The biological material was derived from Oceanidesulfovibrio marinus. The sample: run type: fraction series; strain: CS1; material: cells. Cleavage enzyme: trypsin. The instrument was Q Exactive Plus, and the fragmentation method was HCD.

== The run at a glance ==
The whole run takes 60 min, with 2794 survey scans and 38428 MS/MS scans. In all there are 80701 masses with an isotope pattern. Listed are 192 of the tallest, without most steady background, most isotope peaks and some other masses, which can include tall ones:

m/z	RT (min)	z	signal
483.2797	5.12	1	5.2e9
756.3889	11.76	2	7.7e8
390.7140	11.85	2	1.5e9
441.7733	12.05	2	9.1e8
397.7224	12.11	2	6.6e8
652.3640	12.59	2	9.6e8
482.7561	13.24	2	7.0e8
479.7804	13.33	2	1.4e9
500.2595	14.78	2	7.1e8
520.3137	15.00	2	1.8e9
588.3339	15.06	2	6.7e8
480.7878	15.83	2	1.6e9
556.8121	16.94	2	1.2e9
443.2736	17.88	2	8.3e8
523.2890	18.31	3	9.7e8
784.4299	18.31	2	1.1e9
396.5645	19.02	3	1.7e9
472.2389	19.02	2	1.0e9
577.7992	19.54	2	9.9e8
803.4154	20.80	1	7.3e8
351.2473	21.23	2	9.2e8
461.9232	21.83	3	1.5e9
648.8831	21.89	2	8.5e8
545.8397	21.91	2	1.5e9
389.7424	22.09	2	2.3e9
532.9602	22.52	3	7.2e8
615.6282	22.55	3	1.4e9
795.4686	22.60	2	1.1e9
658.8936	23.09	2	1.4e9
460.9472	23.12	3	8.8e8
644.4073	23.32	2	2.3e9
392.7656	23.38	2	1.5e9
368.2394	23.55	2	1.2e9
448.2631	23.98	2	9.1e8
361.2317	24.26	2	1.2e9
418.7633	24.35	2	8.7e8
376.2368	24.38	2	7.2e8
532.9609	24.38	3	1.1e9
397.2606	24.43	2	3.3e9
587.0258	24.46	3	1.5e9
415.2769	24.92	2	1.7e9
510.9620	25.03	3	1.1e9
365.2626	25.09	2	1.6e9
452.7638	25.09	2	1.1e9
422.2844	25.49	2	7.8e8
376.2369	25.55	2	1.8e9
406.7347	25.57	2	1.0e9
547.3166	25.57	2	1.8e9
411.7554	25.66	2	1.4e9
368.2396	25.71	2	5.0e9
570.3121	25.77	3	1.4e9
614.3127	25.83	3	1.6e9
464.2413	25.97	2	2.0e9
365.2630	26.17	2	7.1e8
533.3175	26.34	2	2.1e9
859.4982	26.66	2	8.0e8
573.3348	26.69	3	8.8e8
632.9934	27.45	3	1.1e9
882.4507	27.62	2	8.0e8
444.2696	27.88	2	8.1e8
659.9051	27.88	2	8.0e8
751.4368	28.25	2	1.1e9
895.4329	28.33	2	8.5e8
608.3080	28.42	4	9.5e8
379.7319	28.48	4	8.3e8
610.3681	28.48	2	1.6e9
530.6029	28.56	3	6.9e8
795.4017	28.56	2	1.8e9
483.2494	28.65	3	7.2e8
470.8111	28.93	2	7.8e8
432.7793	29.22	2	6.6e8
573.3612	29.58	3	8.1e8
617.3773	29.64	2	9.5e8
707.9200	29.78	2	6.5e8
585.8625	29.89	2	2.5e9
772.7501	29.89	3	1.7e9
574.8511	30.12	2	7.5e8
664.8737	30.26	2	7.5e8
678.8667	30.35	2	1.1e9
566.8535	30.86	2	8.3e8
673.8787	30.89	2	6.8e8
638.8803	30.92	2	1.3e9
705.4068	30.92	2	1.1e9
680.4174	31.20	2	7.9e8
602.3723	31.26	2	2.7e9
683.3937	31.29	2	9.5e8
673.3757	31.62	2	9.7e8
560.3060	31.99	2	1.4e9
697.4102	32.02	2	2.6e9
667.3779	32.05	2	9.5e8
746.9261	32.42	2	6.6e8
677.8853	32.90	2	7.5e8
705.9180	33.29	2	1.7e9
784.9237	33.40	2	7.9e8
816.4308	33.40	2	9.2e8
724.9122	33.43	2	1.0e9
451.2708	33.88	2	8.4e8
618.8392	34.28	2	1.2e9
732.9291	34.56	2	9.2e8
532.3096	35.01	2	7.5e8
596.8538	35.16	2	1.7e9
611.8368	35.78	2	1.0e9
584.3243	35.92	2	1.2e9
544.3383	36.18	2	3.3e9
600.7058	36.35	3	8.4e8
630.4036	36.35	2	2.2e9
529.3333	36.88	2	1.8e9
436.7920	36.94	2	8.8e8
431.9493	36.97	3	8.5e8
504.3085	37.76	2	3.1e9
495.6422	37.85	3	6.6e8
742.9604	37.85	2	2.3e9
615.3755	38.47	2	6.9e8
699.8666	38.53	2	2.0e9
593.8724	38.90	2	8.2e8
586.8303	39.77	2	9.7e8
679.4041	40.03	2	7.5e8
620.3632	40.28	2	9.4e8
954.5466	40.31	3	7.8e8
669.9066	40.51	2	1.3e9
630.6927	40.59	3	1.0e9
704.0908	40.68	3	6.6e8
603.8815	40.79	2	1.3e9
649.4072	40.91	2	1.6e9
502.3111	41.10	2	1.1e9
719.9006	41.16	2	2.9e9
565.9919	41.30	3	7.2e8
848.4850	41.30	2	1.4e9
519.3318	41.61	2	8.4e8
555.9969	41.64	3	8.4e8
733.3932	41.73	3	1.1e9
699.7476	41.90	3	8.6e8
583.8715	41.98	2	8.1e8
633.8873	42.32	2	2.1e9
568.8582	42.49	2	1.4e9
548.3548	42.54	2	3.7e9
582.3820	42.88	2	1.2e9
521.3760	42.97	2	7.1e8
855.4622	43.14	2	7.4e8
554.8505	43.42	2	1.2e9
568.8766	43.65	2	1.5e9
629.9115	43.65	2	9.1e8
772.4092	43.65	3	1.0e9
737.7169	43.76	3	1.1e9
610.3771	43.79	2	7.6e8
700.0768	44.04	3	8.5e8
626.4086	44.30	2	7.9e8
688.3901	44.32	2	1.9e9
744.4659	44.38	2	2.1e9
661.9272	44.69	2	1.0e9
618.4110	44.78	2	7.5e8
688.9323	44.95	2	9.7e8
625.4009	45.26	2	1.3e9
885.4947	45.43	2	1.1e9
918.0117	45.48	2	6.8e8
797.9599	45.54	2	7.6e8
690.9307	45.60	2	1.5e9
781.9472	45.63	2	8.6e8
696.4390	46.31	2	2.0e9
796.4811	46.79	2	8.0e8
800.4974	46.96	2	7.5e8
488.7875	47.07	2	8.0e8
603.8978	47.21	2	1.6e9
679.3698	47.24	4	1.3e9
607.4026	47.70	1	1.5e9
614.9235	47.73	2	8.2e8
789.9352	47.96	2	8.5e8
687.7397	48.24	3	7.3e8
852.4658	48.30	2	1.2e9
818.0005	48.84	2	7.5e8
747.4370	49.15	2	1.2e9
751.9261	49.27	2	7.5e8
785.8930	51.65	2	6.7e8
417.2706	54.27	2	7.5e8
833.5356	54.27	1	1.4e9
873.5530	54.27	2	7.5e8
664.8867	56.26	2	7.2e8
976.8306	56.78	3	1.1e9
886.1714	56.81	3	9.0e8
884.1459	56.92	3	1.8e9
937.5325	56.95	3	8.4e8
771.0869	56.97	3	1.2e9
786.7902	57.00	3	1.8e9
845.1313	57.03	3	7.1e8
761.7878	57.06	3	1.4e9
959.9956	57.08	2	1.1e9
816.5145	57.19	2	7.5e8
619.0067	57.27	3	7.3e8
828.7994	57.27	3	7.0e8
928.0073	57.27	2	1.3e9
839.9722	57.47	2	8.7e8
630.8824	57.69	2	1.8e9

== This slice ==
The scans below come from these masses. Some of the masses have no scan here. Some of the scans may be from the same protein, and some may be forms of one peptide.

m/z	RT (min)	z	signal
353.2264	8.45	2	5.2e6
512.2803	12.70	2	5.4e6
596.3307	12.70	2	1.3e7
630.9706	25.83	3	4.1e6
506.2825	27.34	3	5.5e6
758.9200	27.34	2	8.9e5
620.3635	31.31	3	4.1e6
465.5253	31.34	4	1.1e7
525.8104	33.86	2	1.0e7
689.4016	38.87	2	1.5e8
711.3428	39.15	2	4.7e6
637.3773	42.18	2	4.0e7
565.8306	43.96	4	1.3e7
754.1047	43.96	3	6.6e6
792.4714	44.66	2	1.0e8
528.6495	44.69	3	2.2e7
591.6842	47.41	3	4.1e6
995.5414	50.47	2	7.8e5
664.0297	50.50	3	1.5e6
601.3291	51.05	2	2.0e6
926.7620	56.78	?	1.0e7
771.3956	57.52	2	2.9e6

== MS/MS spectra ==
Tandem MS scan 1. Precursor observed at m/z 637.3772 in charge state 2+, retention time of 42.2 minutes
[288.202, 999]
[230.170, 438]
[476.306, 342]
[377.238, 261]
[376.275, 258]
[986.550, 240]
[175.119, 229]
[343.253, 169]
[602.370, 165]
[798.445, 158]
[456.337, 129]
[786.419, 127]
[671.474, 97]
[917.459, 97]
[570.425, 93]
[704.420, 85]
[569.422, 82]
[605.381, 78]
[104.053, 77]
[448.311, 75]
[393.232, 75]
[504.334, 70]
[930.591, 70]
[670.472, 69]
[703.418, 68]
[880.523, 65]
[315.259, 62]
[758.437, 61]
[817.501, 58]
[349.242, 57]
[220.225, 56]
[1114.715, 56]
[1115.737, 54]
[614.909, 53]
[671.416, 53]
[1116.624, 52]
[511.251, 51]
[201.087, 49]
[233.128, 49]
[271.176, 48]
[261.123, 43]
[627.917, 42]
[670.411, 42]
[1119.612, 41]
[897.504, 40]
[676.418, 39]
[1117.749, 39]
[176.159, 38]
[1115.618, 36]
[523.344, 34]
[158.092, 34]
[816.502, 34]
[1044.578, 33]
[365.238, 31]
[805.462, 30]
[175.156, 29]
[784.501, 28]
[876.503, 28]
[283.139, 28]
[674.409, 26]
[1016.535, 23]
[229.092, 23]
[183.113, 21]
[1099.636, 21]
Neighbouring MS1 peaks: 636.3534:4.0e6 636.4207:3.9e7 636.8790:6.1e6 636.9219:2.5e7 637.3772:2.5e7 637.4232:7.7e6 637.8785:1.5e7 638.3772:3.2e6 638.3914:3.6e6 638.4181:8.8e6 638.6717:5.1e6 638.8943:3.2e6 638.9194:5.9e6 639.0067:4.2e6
Interpreted peaks: 158.092 y1-NH3, 175.119 y1, 230.170 tag ion, 271.176 y2-NH3, 283.139 PGQ internal, 288.202 y2, 349.242 a1, 377.238 b1, 448.311 a2, 476.306 b2, 511.251 PGQLD internal, 758.437 b5, 798.445 y7, 986.550 b7, 1099.636 b8
Putative IDs:
* (tmt)-FVPGQLDLR (prob. 98%)
Looks chimeric with: (tmt)-LLLTPEK(tmt)/2 at m/z 636.42, with 376.275 y1, 456.337 b2, 569.422 b3, 602.370 y3, 670.472 b4, 703.418 y4, 816.502 y5

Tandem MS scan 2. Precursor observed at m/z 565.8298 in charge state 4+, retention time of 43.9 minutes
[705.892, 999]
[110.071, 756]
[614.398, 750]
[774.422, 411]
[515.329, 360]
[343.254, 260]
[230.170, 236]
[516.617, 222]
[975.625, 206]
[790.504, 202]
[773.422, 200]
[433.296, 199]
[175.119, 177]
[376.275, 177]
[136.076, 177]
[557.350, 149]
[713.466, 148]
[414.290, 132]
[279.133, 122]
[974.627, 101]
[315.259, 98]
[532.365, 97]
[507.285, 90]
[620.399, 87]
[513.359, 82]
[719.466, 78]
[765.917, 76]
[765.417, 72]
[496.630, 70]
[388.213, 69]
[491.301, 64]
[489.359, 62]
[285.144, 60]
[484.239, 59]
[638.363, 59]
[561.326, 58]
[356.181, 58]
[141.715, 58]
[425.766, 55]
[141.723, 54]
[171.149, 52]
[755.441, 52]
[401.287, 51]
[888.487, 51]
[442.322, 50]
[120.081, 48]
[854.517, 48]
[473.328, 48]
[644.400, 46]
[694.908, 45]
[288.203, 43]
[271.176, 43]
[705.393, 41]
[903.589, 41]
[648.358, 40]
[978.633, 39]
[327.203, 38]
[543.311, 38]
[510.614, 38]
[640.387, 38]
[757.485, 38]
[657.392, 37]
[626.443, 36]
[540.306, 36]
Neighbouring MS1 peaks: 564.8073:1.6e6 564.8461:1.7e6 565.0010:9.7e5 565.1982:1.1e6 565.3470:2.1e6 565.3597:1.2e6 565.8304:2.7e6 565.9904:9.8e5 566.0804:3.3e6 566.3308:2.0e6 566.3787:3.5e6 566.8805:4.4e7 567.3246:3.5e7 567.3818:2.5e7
Interpreted peaks: 110.071 Imm-H, 175.119 y1, 230.170 tag ion, 271.176 y2-NH3, 288.203 y2, 315.259 a1, 327.203 VNI internal, 343.254 b1, 401.287 y3, 425.766 y7^2+, 442.322 b2, 496.630 y13^3+, 515.329 y4, 516.617 b12^3+, 543.311 b8^2+, 557.350 b3, 561.326 prec-H2O^4+, 614.398 y5, 640.387 b4-H2O, 657.392 y11-H2O^2+, 694.908 y12^2+, 705.892 b11^2+, 713.466 y6, 765.417 b12-H2O^2+, 765.917 b12-H2O^2+ 13C, 773.422 b5, 774.422 b12^2+
Putative IDs:
* (tmt)-IVDTDVGRPIDHVVNILR (prob. 99%)

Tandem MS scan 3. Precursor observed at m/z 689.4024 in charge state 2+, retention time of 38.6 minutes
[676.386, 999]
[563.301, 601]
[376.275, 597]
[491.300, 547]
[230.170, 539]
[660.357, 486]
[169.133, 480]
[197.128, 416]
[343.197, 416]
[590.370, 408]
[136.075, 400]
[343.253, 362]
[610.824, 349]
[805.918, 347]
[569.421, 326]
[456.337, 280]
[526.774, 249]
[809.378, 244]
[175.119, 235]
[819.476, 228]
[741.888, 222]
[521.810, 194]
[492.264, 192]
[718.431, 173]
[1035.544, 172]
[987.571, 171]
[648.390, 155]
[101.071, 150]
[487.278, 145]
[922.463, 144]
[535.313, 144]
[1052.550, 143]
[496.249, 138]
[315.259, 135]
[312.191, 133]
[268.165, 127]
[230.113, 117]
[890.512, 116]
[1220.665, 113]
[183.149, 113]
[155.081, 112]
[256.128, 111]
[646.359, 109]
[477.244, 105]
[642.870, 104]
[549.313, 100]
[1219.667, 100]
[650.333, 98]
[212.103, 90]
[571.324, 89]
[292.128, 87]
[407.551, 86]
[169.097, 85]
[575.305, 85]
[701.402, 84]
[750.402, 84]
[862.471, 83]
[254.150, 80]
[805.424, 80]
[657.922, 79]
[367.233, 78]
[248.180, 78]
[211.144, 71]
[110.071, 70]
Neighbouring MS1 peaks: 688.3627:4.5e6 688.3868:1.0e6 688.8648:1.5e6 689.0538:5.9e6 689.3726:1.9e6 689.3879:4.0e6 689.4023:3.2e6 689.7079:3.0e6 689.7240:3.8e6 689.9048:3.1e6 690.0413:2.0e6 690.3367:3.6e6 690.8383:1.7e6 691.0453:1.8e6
Interpreted peaks: 136.075 Imm-Y, 175.119 y1, 230.170 tag ion, 315.259 a1, 343.253 b1, 456.337 b2, 496.249 y4, 569.421 b3, 809.378 y7, 922.463 y8, 1035.544 y9
Putative IDs:
* (tmt)-LIIPSEASYR (prob. 99%)

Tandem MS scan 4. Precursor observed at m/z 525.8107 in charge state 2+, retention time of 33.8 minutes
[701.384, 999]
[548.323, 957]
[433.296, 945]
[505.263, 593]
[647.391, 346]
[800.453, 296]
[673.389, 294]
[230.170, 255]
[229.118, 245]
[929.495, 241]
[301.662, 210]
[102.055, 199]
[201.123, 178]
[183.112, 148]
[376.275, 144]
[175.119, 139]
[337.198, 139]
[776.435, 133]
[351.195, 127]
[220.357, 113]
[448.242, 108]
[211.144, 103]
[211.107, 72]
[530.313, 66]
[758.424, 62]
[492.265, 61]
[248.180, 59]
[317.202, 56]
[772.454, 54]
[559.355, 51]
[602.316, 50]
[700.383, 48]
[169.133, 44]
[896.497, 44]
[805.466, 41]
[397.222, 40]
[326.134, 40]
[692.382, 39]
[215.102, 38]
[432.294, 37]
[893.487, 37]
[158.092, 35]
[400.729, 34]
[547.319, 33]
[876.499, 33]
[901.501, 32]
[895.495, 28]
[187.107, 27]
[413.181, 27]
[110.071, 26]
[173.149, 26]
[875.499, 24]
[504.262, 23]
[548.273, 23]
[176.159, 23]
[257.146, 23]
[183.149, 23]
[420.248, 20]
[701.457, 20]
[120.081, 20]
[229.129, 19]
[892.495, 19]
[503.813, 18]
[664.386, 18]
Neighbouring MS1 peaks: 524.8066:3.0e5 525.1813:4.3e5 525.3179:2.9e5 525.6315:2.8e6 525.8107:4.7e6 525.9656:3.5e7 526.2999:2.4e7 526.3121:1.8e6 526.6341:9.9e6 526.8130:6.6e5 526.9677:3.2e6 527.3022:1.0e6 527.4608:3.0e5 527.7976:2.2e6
Interpreted peaks: 120.081 Imm-F, 158.092 y1-NH3, 175.119 y1, 229.129 y2-NH3, 230.170 tag ion, 492.265 b2, 559.355 y5, 664.386 a4, 692.382 b4, 805.466 b5, 876.499 b6
Putative IDs:
* (tmt)-FDTVLAR (prob. 90%)

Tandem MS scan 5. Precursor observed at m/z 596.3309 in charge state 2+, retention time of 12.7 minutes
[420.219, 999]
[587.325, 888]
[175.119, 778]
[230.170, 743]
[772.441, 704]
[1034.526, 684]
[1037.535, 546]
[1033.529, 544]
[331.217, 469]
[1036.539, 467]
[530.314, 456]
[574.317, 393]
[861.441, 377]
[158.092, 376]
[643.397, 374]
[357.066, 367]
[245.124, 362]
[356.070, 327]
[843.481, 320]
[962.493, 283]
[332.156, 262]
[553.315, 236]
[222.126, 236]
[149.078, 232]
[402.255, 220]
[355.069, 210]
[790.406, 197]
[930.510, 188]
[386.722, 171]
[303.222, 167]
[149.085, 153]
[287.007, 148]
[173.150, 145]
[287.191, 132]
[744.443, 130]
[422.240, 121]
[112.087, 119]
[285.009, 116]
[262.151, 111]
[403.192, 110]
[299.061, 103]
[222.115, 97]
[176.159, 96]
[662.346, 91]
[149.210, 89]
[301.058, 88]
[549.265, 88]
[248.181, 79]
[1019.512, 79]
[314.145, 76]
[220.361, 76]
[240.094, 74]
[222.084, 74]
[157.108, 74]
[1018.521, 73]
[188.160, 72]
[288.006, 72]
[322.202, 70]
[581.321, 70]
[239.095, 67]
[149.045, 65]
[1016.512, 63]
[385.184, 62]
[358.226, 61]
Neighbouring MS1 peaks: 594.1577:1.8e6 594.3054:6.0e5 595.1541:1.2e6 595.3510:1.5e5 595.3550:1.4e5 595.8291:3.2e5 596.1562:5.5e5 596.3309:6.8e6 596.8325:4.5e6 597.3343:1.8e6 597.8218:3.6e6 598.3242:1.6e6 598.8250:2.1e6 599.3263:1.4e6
Interpreted peaks: 112.087 Imm-R-NH3, 157.108 y1-H2O, 158.092 y1-NH3, 175.119 y1, 230.170 tag ion, 245.124 y2-NH3, 262.151 y2, 303.222 a1, 331.217 b1, 332.156 y3-NH3, 402.255 b2, 403.192 y4-NH3, 420.219 y4, 530.314 b3, 549.265 y5, 587.325 prec-H2O^2+, 643.397 b4, 662.346 y6, 744.443 a5, 772.441 b5, 790.406 y7, 843.481 b6, 861.441 y8, 930.510 b7
Putative IDs:
* (tmt)-TAQLEASSR (prob. 99%)

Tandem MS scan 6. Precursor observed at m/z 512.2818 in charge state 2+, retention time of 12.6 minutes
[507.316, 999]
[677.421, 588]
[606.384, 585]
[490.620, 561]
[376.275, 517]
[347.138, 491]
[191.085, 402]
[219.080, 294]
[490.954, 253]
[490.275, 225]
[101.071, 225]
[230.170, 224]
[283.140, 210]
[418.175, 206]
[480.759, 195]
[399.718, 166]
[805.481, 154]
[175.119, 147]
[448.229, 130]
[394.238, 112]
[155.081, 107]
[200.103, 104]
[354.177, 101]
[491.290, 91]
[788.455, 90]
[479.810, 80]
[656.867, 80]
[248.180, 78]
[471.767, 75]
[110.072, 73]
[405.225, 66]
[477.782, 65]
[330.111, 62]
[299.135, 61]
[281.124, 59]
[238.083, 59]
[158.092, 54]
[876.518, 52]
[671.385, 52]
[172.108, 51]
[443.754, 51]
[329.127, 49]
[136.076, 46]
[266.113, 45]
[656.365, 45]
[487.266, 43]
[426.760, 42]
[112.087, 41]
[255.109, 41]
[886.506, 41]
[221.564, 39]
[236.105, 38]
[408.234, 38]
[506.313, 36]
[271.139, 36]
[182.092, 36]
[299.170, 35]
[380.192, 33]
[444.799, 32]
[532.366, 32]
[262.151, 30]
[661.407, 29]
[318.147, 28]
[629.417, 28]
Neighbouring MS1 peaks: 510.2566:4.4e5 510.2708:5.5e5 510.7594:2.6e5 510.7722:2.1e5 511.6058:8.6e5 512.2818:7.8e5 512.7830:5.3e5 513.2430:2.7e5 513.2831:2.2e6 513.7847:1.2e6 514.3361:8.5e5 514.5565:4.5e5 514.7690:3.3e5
Interpreted peaks: 101.071 Imm-Q, 155.081 b2-CH4SO, 172.108 AQ-CO internal, 191.085 a2, 200.103 AQ internal, 219.080 b2, 230.170 tag ion, 271.139 AQA internal, 283.140 b3-CH4SO, 299.170 QAV internal, 329.127 b3-H2O, 330.111 b3-NH3, 347.138 b3, 354.177 b4-CH4SO, 376.275 y1, 418.175 b4, 507.316 y2, 606.384 y3, 677.421 y4, 788.455 y5-NH3, 805.481 y5, 876.518 y6
Putative IDs:
* M(ox)AQAVMK(tmt) (prob. 99%)

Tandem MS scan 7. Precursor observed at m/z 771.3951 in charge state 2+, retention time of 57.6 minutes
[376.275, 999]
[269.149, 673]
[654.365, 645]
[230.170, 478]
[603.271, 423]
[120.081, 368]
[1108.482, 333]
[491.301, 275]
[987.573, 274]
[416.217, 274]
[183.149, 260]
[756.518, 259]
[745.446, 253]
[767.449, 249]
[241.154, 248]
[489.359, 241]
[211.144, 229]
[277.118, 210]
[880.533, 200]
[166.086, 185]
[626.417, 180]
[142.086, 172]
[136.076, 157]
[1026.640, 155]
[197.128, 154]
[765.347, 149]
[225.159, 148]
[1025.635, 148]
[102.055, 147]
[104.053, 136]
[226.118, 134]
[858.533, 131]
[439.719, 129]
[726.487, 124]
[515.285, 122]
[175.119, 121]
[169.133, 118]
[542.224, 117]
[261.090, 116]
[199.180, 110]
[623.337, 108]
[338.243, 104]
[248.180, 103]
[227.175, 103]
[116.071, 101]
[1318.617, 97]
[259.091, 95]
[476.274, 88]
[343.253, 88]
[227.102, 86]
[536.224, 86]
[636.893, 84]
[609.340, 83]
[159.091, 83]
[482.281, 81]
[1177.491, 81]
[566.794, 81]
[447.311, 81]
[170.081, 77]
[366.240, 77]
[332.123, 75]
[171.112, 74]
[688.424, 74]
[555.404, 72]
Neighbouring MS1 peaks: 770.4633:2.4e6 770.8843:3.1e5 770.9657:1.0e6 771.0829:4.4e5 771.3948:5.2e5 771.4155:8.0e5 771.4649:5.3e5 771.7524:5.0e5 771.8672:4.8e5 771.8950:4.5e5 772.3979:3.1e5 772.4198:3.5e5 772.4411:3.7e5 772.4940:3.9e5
Interpreted peaks: 102.055 Imm-E, 104.053 Imm-M, 120.081 Imm-F, 166.086 y1, 230.170 tag ion, 277.118 y2-H2O, 343.253 b1, 688.424 b4, 745.446 b5, 858.533 b6, 987.573 b7
Putative IDs:
* (tmt)-LTMLGLEMEEF (prob. 85%)

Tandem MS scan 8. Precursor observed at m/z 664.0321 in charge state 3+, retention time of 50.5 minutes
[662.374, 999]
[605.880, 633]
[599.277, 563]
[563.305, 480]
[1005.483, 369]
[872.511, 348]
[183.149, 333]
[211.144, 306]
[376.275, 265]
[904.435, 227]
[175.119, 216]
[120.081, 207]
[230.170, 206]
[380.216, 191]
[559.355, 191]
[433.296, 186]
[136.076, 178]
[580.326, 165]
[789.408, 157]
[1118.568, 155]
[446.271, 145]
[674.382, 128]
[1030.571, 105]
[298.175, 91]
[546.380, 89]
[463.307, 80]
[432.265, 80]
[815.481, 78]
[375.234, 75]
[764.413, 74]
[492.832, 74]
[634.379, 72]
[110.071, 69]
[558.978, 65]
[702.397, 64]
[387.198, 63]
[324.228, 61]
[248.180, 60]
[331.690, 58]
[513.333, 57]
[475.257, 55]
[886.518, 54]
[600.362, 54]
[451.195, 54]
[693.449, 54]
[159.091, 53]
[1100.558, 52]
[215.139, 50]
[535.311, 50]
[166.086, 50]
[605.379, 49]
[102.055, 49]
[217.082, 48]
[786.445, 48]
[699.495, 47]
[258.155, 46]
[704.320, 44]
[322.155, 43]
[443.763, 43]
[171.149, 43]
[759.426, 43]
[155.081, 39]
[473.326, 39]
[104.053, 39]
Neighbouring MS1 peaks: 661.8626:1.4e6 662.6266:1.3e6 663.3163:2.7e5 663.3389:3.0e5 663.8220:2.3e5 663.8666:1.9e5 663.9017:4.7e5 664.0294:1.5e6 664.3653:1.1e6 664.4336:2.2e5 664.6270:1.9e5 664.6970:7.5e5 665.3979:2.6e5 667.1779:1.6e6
Interpreted peaks: 104.053 Imm-M, 175.119 y1, 183.149 PL-CO internal, 211.144 PL internal, 215.139 LT internal, 217.082 TD internal, 230.170 tag ion, 324.228 PLL internal, 375.234 y3, 432.265 b2, 446.271 y4, 535.311 a3, 559.355 y5, 563.305 b3, 634.379 a4, 662.374 b4, 674.382 y6, 759.426 b5, 789.408 y7, 872.511 b6, 904.435 y8, 1005.483 y9, 1100.558 y10-H2O, 1118.568 y10
Putative IDs:
* (tmt)-TTMVPLLTDDDIATVR (prob. 99%)

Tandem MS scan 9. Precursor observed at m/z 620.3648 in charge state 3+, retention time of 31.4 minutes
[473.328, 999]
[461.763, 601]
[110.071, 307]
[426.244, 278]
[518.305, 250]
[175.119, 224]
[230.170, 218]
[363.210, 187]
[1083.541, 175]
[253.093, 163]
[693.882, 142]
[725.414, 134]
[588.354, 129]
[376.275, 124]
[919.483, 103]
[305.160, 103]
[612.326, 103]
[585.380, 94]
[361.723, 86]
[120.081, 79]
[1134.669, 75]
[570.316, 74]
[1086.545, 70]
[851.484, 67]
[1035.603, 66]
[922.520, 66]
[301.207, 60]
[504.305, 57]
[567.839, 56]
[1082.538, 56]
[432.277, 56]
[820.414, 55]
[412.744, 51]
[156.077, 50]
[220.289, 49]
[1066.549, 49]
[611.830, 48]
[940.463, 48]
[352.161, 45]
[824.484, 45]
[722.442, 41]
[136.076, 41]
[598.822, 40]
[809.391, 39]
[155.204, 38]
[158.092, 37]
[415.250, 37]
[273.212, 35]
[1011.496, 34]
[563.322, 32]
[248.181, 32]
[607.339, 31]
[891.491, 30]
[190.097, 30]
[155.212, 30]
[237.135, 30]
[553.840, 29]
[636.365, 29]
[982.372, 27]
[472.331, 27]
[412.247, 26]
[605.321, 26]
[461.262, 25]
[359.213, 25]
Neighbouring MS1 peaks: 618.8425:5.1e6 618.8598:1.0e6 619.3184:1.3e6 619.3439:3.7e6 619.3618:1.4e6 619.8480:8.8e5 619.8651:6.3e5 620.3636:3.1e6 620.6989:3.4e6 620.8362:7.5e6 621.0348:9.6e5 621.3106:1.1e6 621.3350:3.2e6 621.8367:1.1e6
Interpreted peaks: 110.071 Imm-H, 230.170 tag ion, 237.135 VH internal, 253.093 HD internal, 352.161 VHD internal, 359.213 b1, 361.723 b4^2+, 363.210 y4^2+, 376.275 y1, 412.744 y5^2+, 426.244 b5^2+, 461.763 b6^2+, 473.328 y2, 518.305 b7^2+, 567.839 b8^2+, 585.380 b3, 588.354 y3, 636.365 b9^2+, 693.882 b10^2+, 722.442 b4, 725.414 y4, 824.484 y5, 851.484 b5, 922.520 b6, 1035.603 b7, 1134.669 b8
Putative IDs:
* (tmt)-ELLHEALVHDPK(tmt) (prob. 99%)

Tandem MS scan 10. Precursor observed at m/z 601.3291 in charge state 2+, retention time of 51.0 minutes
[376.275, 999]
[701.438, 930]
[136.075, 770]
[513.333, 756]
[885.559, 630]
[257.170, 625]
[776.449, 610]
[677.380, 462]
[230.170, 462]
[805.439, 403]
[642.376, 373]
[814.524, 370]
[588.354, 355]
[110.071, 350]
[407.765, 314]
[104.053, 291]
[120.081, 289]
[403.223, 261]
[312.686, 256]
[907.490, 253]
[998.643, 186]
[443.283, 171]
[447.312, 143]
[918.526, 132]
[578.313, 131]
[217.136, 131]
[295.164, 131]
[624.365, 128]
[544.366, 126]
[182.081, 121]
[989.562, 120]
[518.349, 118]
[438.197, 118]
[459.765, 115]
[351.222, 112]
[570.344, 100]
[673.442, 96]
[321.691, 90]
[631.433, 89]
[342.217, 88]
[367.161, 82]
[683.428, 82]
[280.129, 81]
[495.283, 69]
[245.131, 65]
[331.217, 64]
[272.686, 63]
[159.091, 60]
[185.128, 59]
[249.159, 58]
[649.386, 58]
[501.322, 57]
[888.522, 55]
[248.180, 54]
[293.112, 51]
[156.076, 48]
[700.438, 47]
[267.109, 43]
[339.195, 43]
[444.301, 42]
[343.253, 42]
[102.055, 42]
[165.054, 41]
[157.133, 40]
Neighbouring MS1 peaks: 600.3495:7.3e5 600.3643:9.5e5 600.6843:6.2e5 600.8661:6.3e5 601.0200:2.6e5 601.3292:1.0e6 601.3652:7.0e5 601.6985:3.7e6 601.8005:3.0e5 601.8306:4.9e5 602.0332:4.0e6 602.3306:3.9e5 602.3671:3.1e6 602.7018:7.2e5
Interpreted peaks: nothing assigned
Putative IDs: no confident match

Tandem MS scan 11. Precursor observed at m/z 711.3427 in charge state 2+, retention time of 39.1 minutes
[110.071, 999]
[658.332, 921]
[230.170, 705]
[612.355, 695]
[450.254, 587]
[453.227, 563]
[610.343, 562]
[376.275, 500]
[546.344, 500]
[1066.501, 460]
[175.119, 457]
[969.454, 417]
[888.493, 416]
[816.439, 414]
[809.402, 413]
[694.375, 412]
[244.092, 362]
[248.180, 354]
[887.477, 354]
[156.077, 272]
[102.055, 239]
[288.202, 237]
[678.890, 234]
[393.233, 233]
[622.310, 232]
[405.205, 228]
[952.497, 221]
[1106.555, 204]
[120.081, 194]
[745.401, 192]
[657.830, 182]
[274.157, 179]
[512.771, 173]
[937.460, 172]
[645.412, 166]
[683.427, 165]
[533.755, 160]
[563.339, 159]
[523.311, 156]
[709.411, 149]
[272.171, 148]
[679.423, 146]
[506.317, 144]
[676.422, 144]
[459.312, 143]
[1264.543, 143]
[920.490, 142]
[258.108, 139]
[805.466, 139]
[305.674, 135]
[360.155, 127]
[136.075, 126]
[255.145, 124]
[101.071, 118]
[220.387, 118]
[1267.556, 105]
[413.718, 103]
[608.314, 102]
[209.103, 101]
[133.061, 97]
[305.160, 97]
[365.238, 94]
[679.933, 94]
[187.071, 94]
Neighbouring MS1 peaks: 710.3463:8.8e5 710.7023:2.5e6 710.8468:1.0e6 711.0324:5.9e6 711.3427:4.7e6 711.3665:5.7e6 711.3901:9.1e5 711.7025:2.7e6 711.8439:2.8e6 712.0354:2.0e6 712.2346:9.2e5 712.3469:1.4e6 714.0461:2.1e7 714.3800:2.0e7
Interpreted peaks: 120.081 Imm-F, 136.075 Imm-Y, 175.119 y1, 230.170 tag ion, 305.160 y2-NH3, 365.238 a1, 393.233 b1, 453.227 y3, 969.454 b6
Putative IDs:
* (tmt)-YC(cam)TSLDMFR (prob. 90%)

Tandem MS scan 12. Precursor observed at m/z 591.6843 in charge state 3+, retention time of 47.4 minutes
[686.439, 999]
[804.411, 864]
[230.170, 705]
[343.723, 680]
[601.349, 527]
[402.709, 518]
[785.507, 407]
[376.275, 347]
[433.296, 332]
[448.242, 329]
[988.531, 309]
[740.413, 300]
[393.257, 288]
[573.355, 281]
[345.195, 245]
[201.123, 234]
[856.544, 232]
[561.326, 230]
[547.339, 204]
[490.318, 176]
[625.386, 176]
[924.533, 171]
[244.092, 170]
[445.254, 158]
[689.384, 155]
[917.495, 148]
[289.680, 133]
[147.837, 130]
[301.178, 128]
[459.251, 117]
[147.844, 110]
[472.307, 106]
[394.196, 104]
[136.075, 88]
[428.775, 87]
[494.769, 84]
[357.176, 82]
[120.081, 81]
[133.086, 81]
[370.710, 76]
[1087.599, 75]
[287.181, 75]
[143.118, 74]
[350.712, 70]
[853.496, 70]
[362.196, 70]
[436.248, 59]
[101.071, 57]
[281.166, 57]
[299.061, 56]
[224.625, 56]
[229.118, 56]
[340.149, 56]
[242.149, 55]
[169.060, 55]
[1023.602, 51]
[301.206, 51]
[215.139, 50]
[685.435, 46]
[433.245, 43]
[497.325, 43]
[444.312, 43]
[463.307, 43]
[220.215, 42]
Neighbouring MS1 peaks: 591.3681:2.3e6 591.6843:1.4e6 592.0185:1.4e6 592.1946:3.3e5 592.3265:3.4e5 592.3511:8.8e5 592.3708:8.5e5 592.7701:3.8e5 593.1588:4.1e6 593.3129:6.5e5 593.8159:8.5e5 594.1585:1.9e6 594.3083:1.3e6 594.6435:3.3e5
Interpreted peaks: nothing assigned
Putative IDs: unassigned

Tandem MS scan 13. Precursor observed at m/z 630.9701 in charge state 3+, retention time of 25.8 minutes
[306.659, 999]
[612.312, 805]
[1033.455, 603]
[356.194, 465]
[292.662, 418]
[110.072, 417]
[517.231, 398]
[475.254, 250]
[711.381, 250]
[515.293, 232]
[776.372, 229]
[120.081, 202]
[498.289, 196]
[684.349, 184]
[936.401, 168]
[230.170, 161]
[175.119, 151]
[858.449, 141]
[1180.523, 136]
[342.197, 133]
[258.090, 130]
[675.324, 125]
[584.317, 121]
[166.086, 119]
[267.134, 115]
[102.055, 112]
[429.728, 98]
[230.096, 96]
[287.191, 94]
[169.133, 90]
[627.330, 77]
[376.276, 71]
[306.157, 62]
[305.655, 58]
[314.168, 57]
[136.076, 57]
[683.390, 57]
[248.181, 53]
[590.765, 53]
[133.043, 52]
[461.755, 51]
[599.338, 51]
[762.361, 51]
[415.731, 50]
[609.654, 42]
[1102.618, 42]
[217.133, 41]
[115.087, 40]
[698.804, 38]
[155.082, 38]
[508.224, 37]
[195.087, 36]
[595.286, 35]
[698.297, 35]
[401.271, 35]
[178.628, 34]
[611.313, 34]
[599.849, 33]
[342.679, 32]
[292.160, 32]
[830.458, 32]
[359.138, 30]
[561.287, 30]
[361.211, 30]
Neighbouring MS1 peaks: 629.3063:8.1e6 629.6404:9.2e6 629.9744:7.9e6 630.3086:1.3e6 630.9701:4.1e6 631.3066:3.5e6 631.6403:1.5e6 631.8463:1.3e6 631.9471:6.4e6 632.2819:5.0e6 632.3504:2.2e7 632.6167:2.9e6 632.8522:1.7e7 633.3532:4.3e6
Interpreted peaks: 110.072 Imm-H, 120.081 Imm-F, 133.043 Imm-C(cam), 175.119 y1, 230.096 PC(cam)-CO internal, 230.170 tag ion, 258.090 PC(cam) internal, 306.659 b3^2+, 356.194 b4^2+, 359.138 PC(cam)T internal, 361.211 b1, 429.728 b5^2+, 475.254 b2, 508.224 y9-H2O^2+, 515.293 y5, 517.231 y9^2+, 584.317 a3, 590.765 y10^2+, 595.286 b3-NH3, 612.312 b3, 675.324 y6, 683.390 a4, 711.381 b4, 776.372 y7, 830.458 a5, 858.449 b5, 936.401 y8, 1033.455 y9, 1180.523 y10
Putative IDs:
* (tmt)-MNHVFPC(cam)TC(cam)PTAAR (prob. 99%)

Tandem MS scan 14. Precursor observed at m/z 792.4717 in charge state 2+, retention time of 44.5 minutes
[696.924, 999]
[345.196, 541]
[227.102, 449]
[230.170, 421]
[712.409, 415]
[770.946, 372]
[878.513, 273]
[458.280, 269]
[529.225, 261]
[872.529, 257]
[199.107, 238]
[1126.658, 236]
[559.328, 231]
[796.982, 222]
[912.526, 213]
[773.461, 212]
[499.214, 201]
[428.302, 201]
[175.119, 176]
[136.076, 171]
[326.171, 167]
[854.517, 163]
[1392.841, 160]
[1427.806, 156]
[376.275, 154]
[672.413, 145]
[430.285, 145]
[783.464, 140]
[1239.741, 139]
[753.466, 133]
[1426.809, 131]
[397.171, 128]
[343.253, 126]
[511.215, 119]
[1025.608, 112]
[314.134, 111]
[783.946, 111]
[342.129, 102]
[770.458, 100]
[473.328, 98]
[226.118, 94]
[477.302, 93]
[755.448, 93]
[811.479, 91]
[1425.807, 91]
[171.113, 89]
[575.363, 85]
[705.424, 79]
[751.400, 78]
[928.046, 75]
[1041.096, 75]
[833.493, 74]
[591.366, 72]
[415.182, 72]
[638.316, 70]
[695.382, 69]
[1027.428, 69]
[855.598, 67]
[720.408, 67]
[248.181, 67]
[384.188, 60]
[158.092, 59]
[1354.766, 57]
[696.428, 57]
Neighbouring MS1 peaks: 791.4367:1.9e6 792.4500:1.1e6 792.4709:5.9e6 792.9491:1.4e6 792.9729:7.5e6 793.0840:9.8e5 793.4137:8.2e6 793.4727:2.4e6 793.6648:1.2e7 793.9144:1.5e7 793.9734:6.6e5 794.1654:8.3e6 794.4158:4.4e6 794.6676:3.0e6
Interpreted peaks: 158.092 y1-NH3, 175.119 y1, 226.118 PAG internal, 230.170 tag ion, 345.196 b1, 430.285 a2, 458.280 b2, 559.328 b3, 672.413 b4, 695.382 y8-NH3, 712.409 y8, 755.448 b5-H2O, 773.461 b5, 783.464 prec-H2O^2+, 811.479 y9, 854.517 b6-H2O, 872.529 b6, 912.526 y10, 1025.608 y11, 1126.658 y12, 1239.741 y13
Putative IDs:
* (tmt)-DITLTVPAGIAAGR (prob. 99%)

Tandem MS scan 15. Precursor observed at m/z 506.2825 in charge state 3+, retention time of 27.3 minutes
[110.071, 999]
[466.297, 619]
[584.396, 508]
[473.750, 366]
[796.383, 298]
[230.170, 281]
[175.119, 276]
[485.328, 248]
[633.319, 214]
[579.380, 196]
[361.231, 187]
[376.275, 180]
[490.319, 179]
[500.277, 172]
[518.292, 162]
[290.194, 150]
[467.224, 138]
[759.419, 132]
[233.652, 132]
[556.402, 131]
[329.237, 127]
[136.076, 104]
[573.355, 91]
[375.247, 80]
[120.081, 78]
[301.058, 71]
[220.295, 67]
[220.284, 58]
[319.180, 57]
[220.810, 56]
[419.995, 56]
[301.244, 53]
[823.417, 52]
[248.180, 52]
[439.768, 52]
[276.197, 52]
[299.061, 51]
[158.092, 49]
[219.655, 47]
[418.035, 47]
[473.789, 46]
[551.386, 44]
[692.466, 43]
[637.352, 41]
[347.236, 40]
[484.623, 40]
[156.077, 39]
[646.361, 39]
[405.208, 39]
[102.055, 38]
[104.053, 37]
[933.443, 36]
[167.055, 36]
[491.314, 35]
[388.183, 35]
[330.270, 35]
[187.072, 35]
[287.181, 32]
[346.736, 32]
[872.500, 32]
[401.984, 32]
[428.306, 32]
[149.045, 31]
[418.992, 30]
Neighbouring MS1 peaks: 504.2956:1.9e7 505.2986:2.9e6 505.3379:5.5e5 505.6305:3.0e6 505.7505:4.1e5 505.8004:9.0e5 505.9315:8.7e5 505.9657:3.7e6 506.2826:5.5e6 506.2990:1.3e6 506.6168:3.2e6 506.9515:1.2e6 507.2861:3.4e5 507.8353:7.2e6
Interpreted peaks: 102.055 Imm-E, 110.071 Imm-H, 136.076 Imm-Y, 158.092 y1-NH3, 175.119 y1, 230.170 tag ion, 301.244 a1, 329.237 b1, 361.231 b5^2+, 388.183 y3-NH3, 405.208 y3, 428.306 b2, 467.224 y7^2+, 485.328 b3, 500.277 b7^2+, 518.292 y4, 556.402 a4, 584.396 b4, 633.319 y5, 796.383 y6, 933.443 y7
Putative IDs:
* (tmt)-VVGVHYDITER (prob. 99%)
Looks chimeric with: (tmt)-VHILGEM(ox)NK(tmt)/3 at m/z 505.63, with 376.275 y1, 466.297 b2, 490.319 y2, 579.380 b3, 637.352 y3, 692.466 b4, 823.417 y5

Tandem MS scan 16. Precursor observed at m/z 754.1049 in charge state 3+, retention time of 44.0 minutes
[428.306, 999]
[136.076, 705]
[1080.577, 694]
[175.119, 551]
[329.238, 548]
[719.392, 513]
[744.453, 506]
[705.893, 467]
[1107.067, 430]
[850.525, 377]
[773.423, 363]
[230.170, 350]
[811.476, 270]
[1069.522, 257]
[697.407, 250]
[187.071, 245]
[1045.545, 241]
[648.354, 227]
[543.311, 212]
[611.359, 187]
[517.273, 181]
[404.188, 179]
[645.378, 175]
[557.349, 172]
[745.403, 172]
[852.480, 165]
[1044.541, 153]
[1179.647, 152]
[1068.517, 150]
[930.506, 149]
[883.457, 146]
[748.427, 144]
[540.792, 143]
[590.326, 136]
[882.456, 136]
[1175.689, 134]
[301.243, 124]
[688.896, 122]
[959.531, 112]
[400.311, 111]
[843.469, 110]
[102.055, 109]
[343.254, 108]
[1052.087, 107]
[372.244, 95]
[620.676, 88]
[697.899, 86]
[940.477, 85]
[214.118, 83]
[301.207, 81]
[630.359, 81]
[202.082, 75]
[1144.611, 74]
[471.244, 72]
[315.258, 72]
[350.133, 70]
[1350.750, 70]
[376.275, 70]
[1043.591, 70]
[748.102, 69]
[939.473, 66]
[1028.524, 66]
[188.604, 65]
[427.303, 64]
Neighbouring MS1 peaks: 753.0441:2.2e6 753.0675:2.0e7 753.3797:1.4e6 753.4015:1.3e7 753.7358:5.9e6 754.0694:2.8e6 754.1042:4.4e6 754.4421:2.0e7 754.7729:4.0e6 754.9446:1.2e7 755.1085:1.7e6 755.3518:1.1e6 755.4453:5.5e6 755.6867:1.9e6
The same neutral mass as scan 2, at another charge and at about the same time. Shared peaks include that scan's b1, b3, b5, b8^2+, b11^2+ and y1.
Interpreted peaks: 175.119 y1, 230.170 tag ion, 315.258 a1, 343.254 b1, 543.311 b8^2+, 557.349 b3, 705.893 b11^2+, 748.102 prec-H2O^3+, 748.427 prec-NH3^3+, 773.423 b5, 843.469 y15-H2O^2+, 850.525 y7, 852.480 y15^2+, 930.506 b15^2+, 959.531 y17^2+, 1043.591 b17^2+, 1175.689 y10
Putative IDs:
* (tmt)-IVDTDVGRPIDHVVNILR (prob. 90%)

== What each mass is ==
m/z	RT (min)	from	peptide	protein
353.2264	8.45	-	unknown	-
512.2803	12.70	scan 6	M(ox)AQAVMK(tmt)	pheT
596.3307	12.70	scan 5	(tmt)-TAQLEASSR	Sensory/regulatory protein RpfC (A0A6P1ZDP1)
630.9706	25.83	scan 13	(tmt)-MNHVFPC(cam)TC(cam)PTAAR	Tetratricopeptide repeat protein (A0ABX6NLK3)
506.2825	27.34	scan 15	(tmt)-VVGVHYDITER	Sensory/regulatory protein RpfC (A0A6P1ZDP1)
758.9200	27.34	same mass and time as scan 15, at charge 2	(tmt)-VVGVHYDITER	Sensory/regulatory protein RpfC (A0A6P1ZDP1)
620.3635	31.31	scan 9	(tmt)-ELLHEALVHDPK(tmt)	Tetratricopeptide repeat protein (A0ABX6NLK3)
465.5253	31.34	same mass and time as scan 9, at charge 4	(tmt)-ELLHEALVHDPK(tmt)	Tetratricopeptide repeat protein (A0ABX6NLK3)
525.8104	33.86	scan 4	(tmt)-FDTVLAR	Tetratricopeptide repeat protein (A0ABX6NLK3)
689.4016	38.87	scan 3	(tmt)-LIIPSEASYR	pheT
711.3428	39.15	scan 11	(tmt)-YC(cam)TSLDMFR	Sensory/regulatory protein RpfC (A0A6P1ZDP1)
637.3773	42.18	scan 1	(tmt)-FVPGQLDLR	Glycosyltransferase family 4 protein (A0ABX6NCW8)
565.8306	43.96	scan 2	(tmt)-IVDTDVGRPIDHVVNILR	Sensory/regulatory protein RpfC (A0A6P1ZDP1)
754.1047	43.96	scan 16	(tmt)-IVDTDVGRPIDHVVNILR	Sensory/regulatory protein RpfC (A0A6P1ZDP1)
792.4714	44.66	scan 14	(tmt)-DITLTVPAGIAAGR	pheT
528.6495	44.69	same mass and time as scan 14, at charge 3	(tmt)-DITLTVPAGIAAGR	pheT
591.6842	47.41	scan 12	unknown	-
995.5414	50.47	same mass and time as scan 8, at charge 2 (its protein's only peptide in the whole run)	(tmt)-TTMVPLLTDDDIATVR	Anaerobic ribonucleoside-triphosphate reductase activating protein (A0ABX6NJN9) (rests on one peptide)
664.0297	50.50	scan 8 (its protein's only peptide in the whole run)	(tmt)-TTMVPLLTDDDIATVR	Anaerobic ribonucleoside-triphosphate reductase activating protein (A0ABX6NJN9) (rests on one peptide)
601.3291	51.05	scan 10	unknown	-
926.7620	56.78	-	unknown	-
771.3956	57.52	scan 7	(tmt)-LTMLGLEMEEF	pheT

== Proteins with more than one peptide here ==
- Scans 2, 5, 11, 15 and 16: 4 peptides of Sensory/regulatory protein RpfC (DQK91_15265, A0A6P1ZDP1). These scans cover residues 758-775, 854-862, 1109-1119 and 1281-1289 of its 1897 residues.
- Scans 3, 6, 7 and 14: 4 peptides of Phenylalanine--tRNA ligase beta subunit (pheT, A0ABX6NKZ4). These scans cover residues 25-35, 356-365, 725-738 and 798-804 of its 810 residues.
- Scans 4, 9 and 13: 3 peptides of Tetratricopeptide repeat protein (E8L03_17325, A0ABX6NLK3). These scans cover residues 1-14, 615-621 and 715-726 of its 792 residues.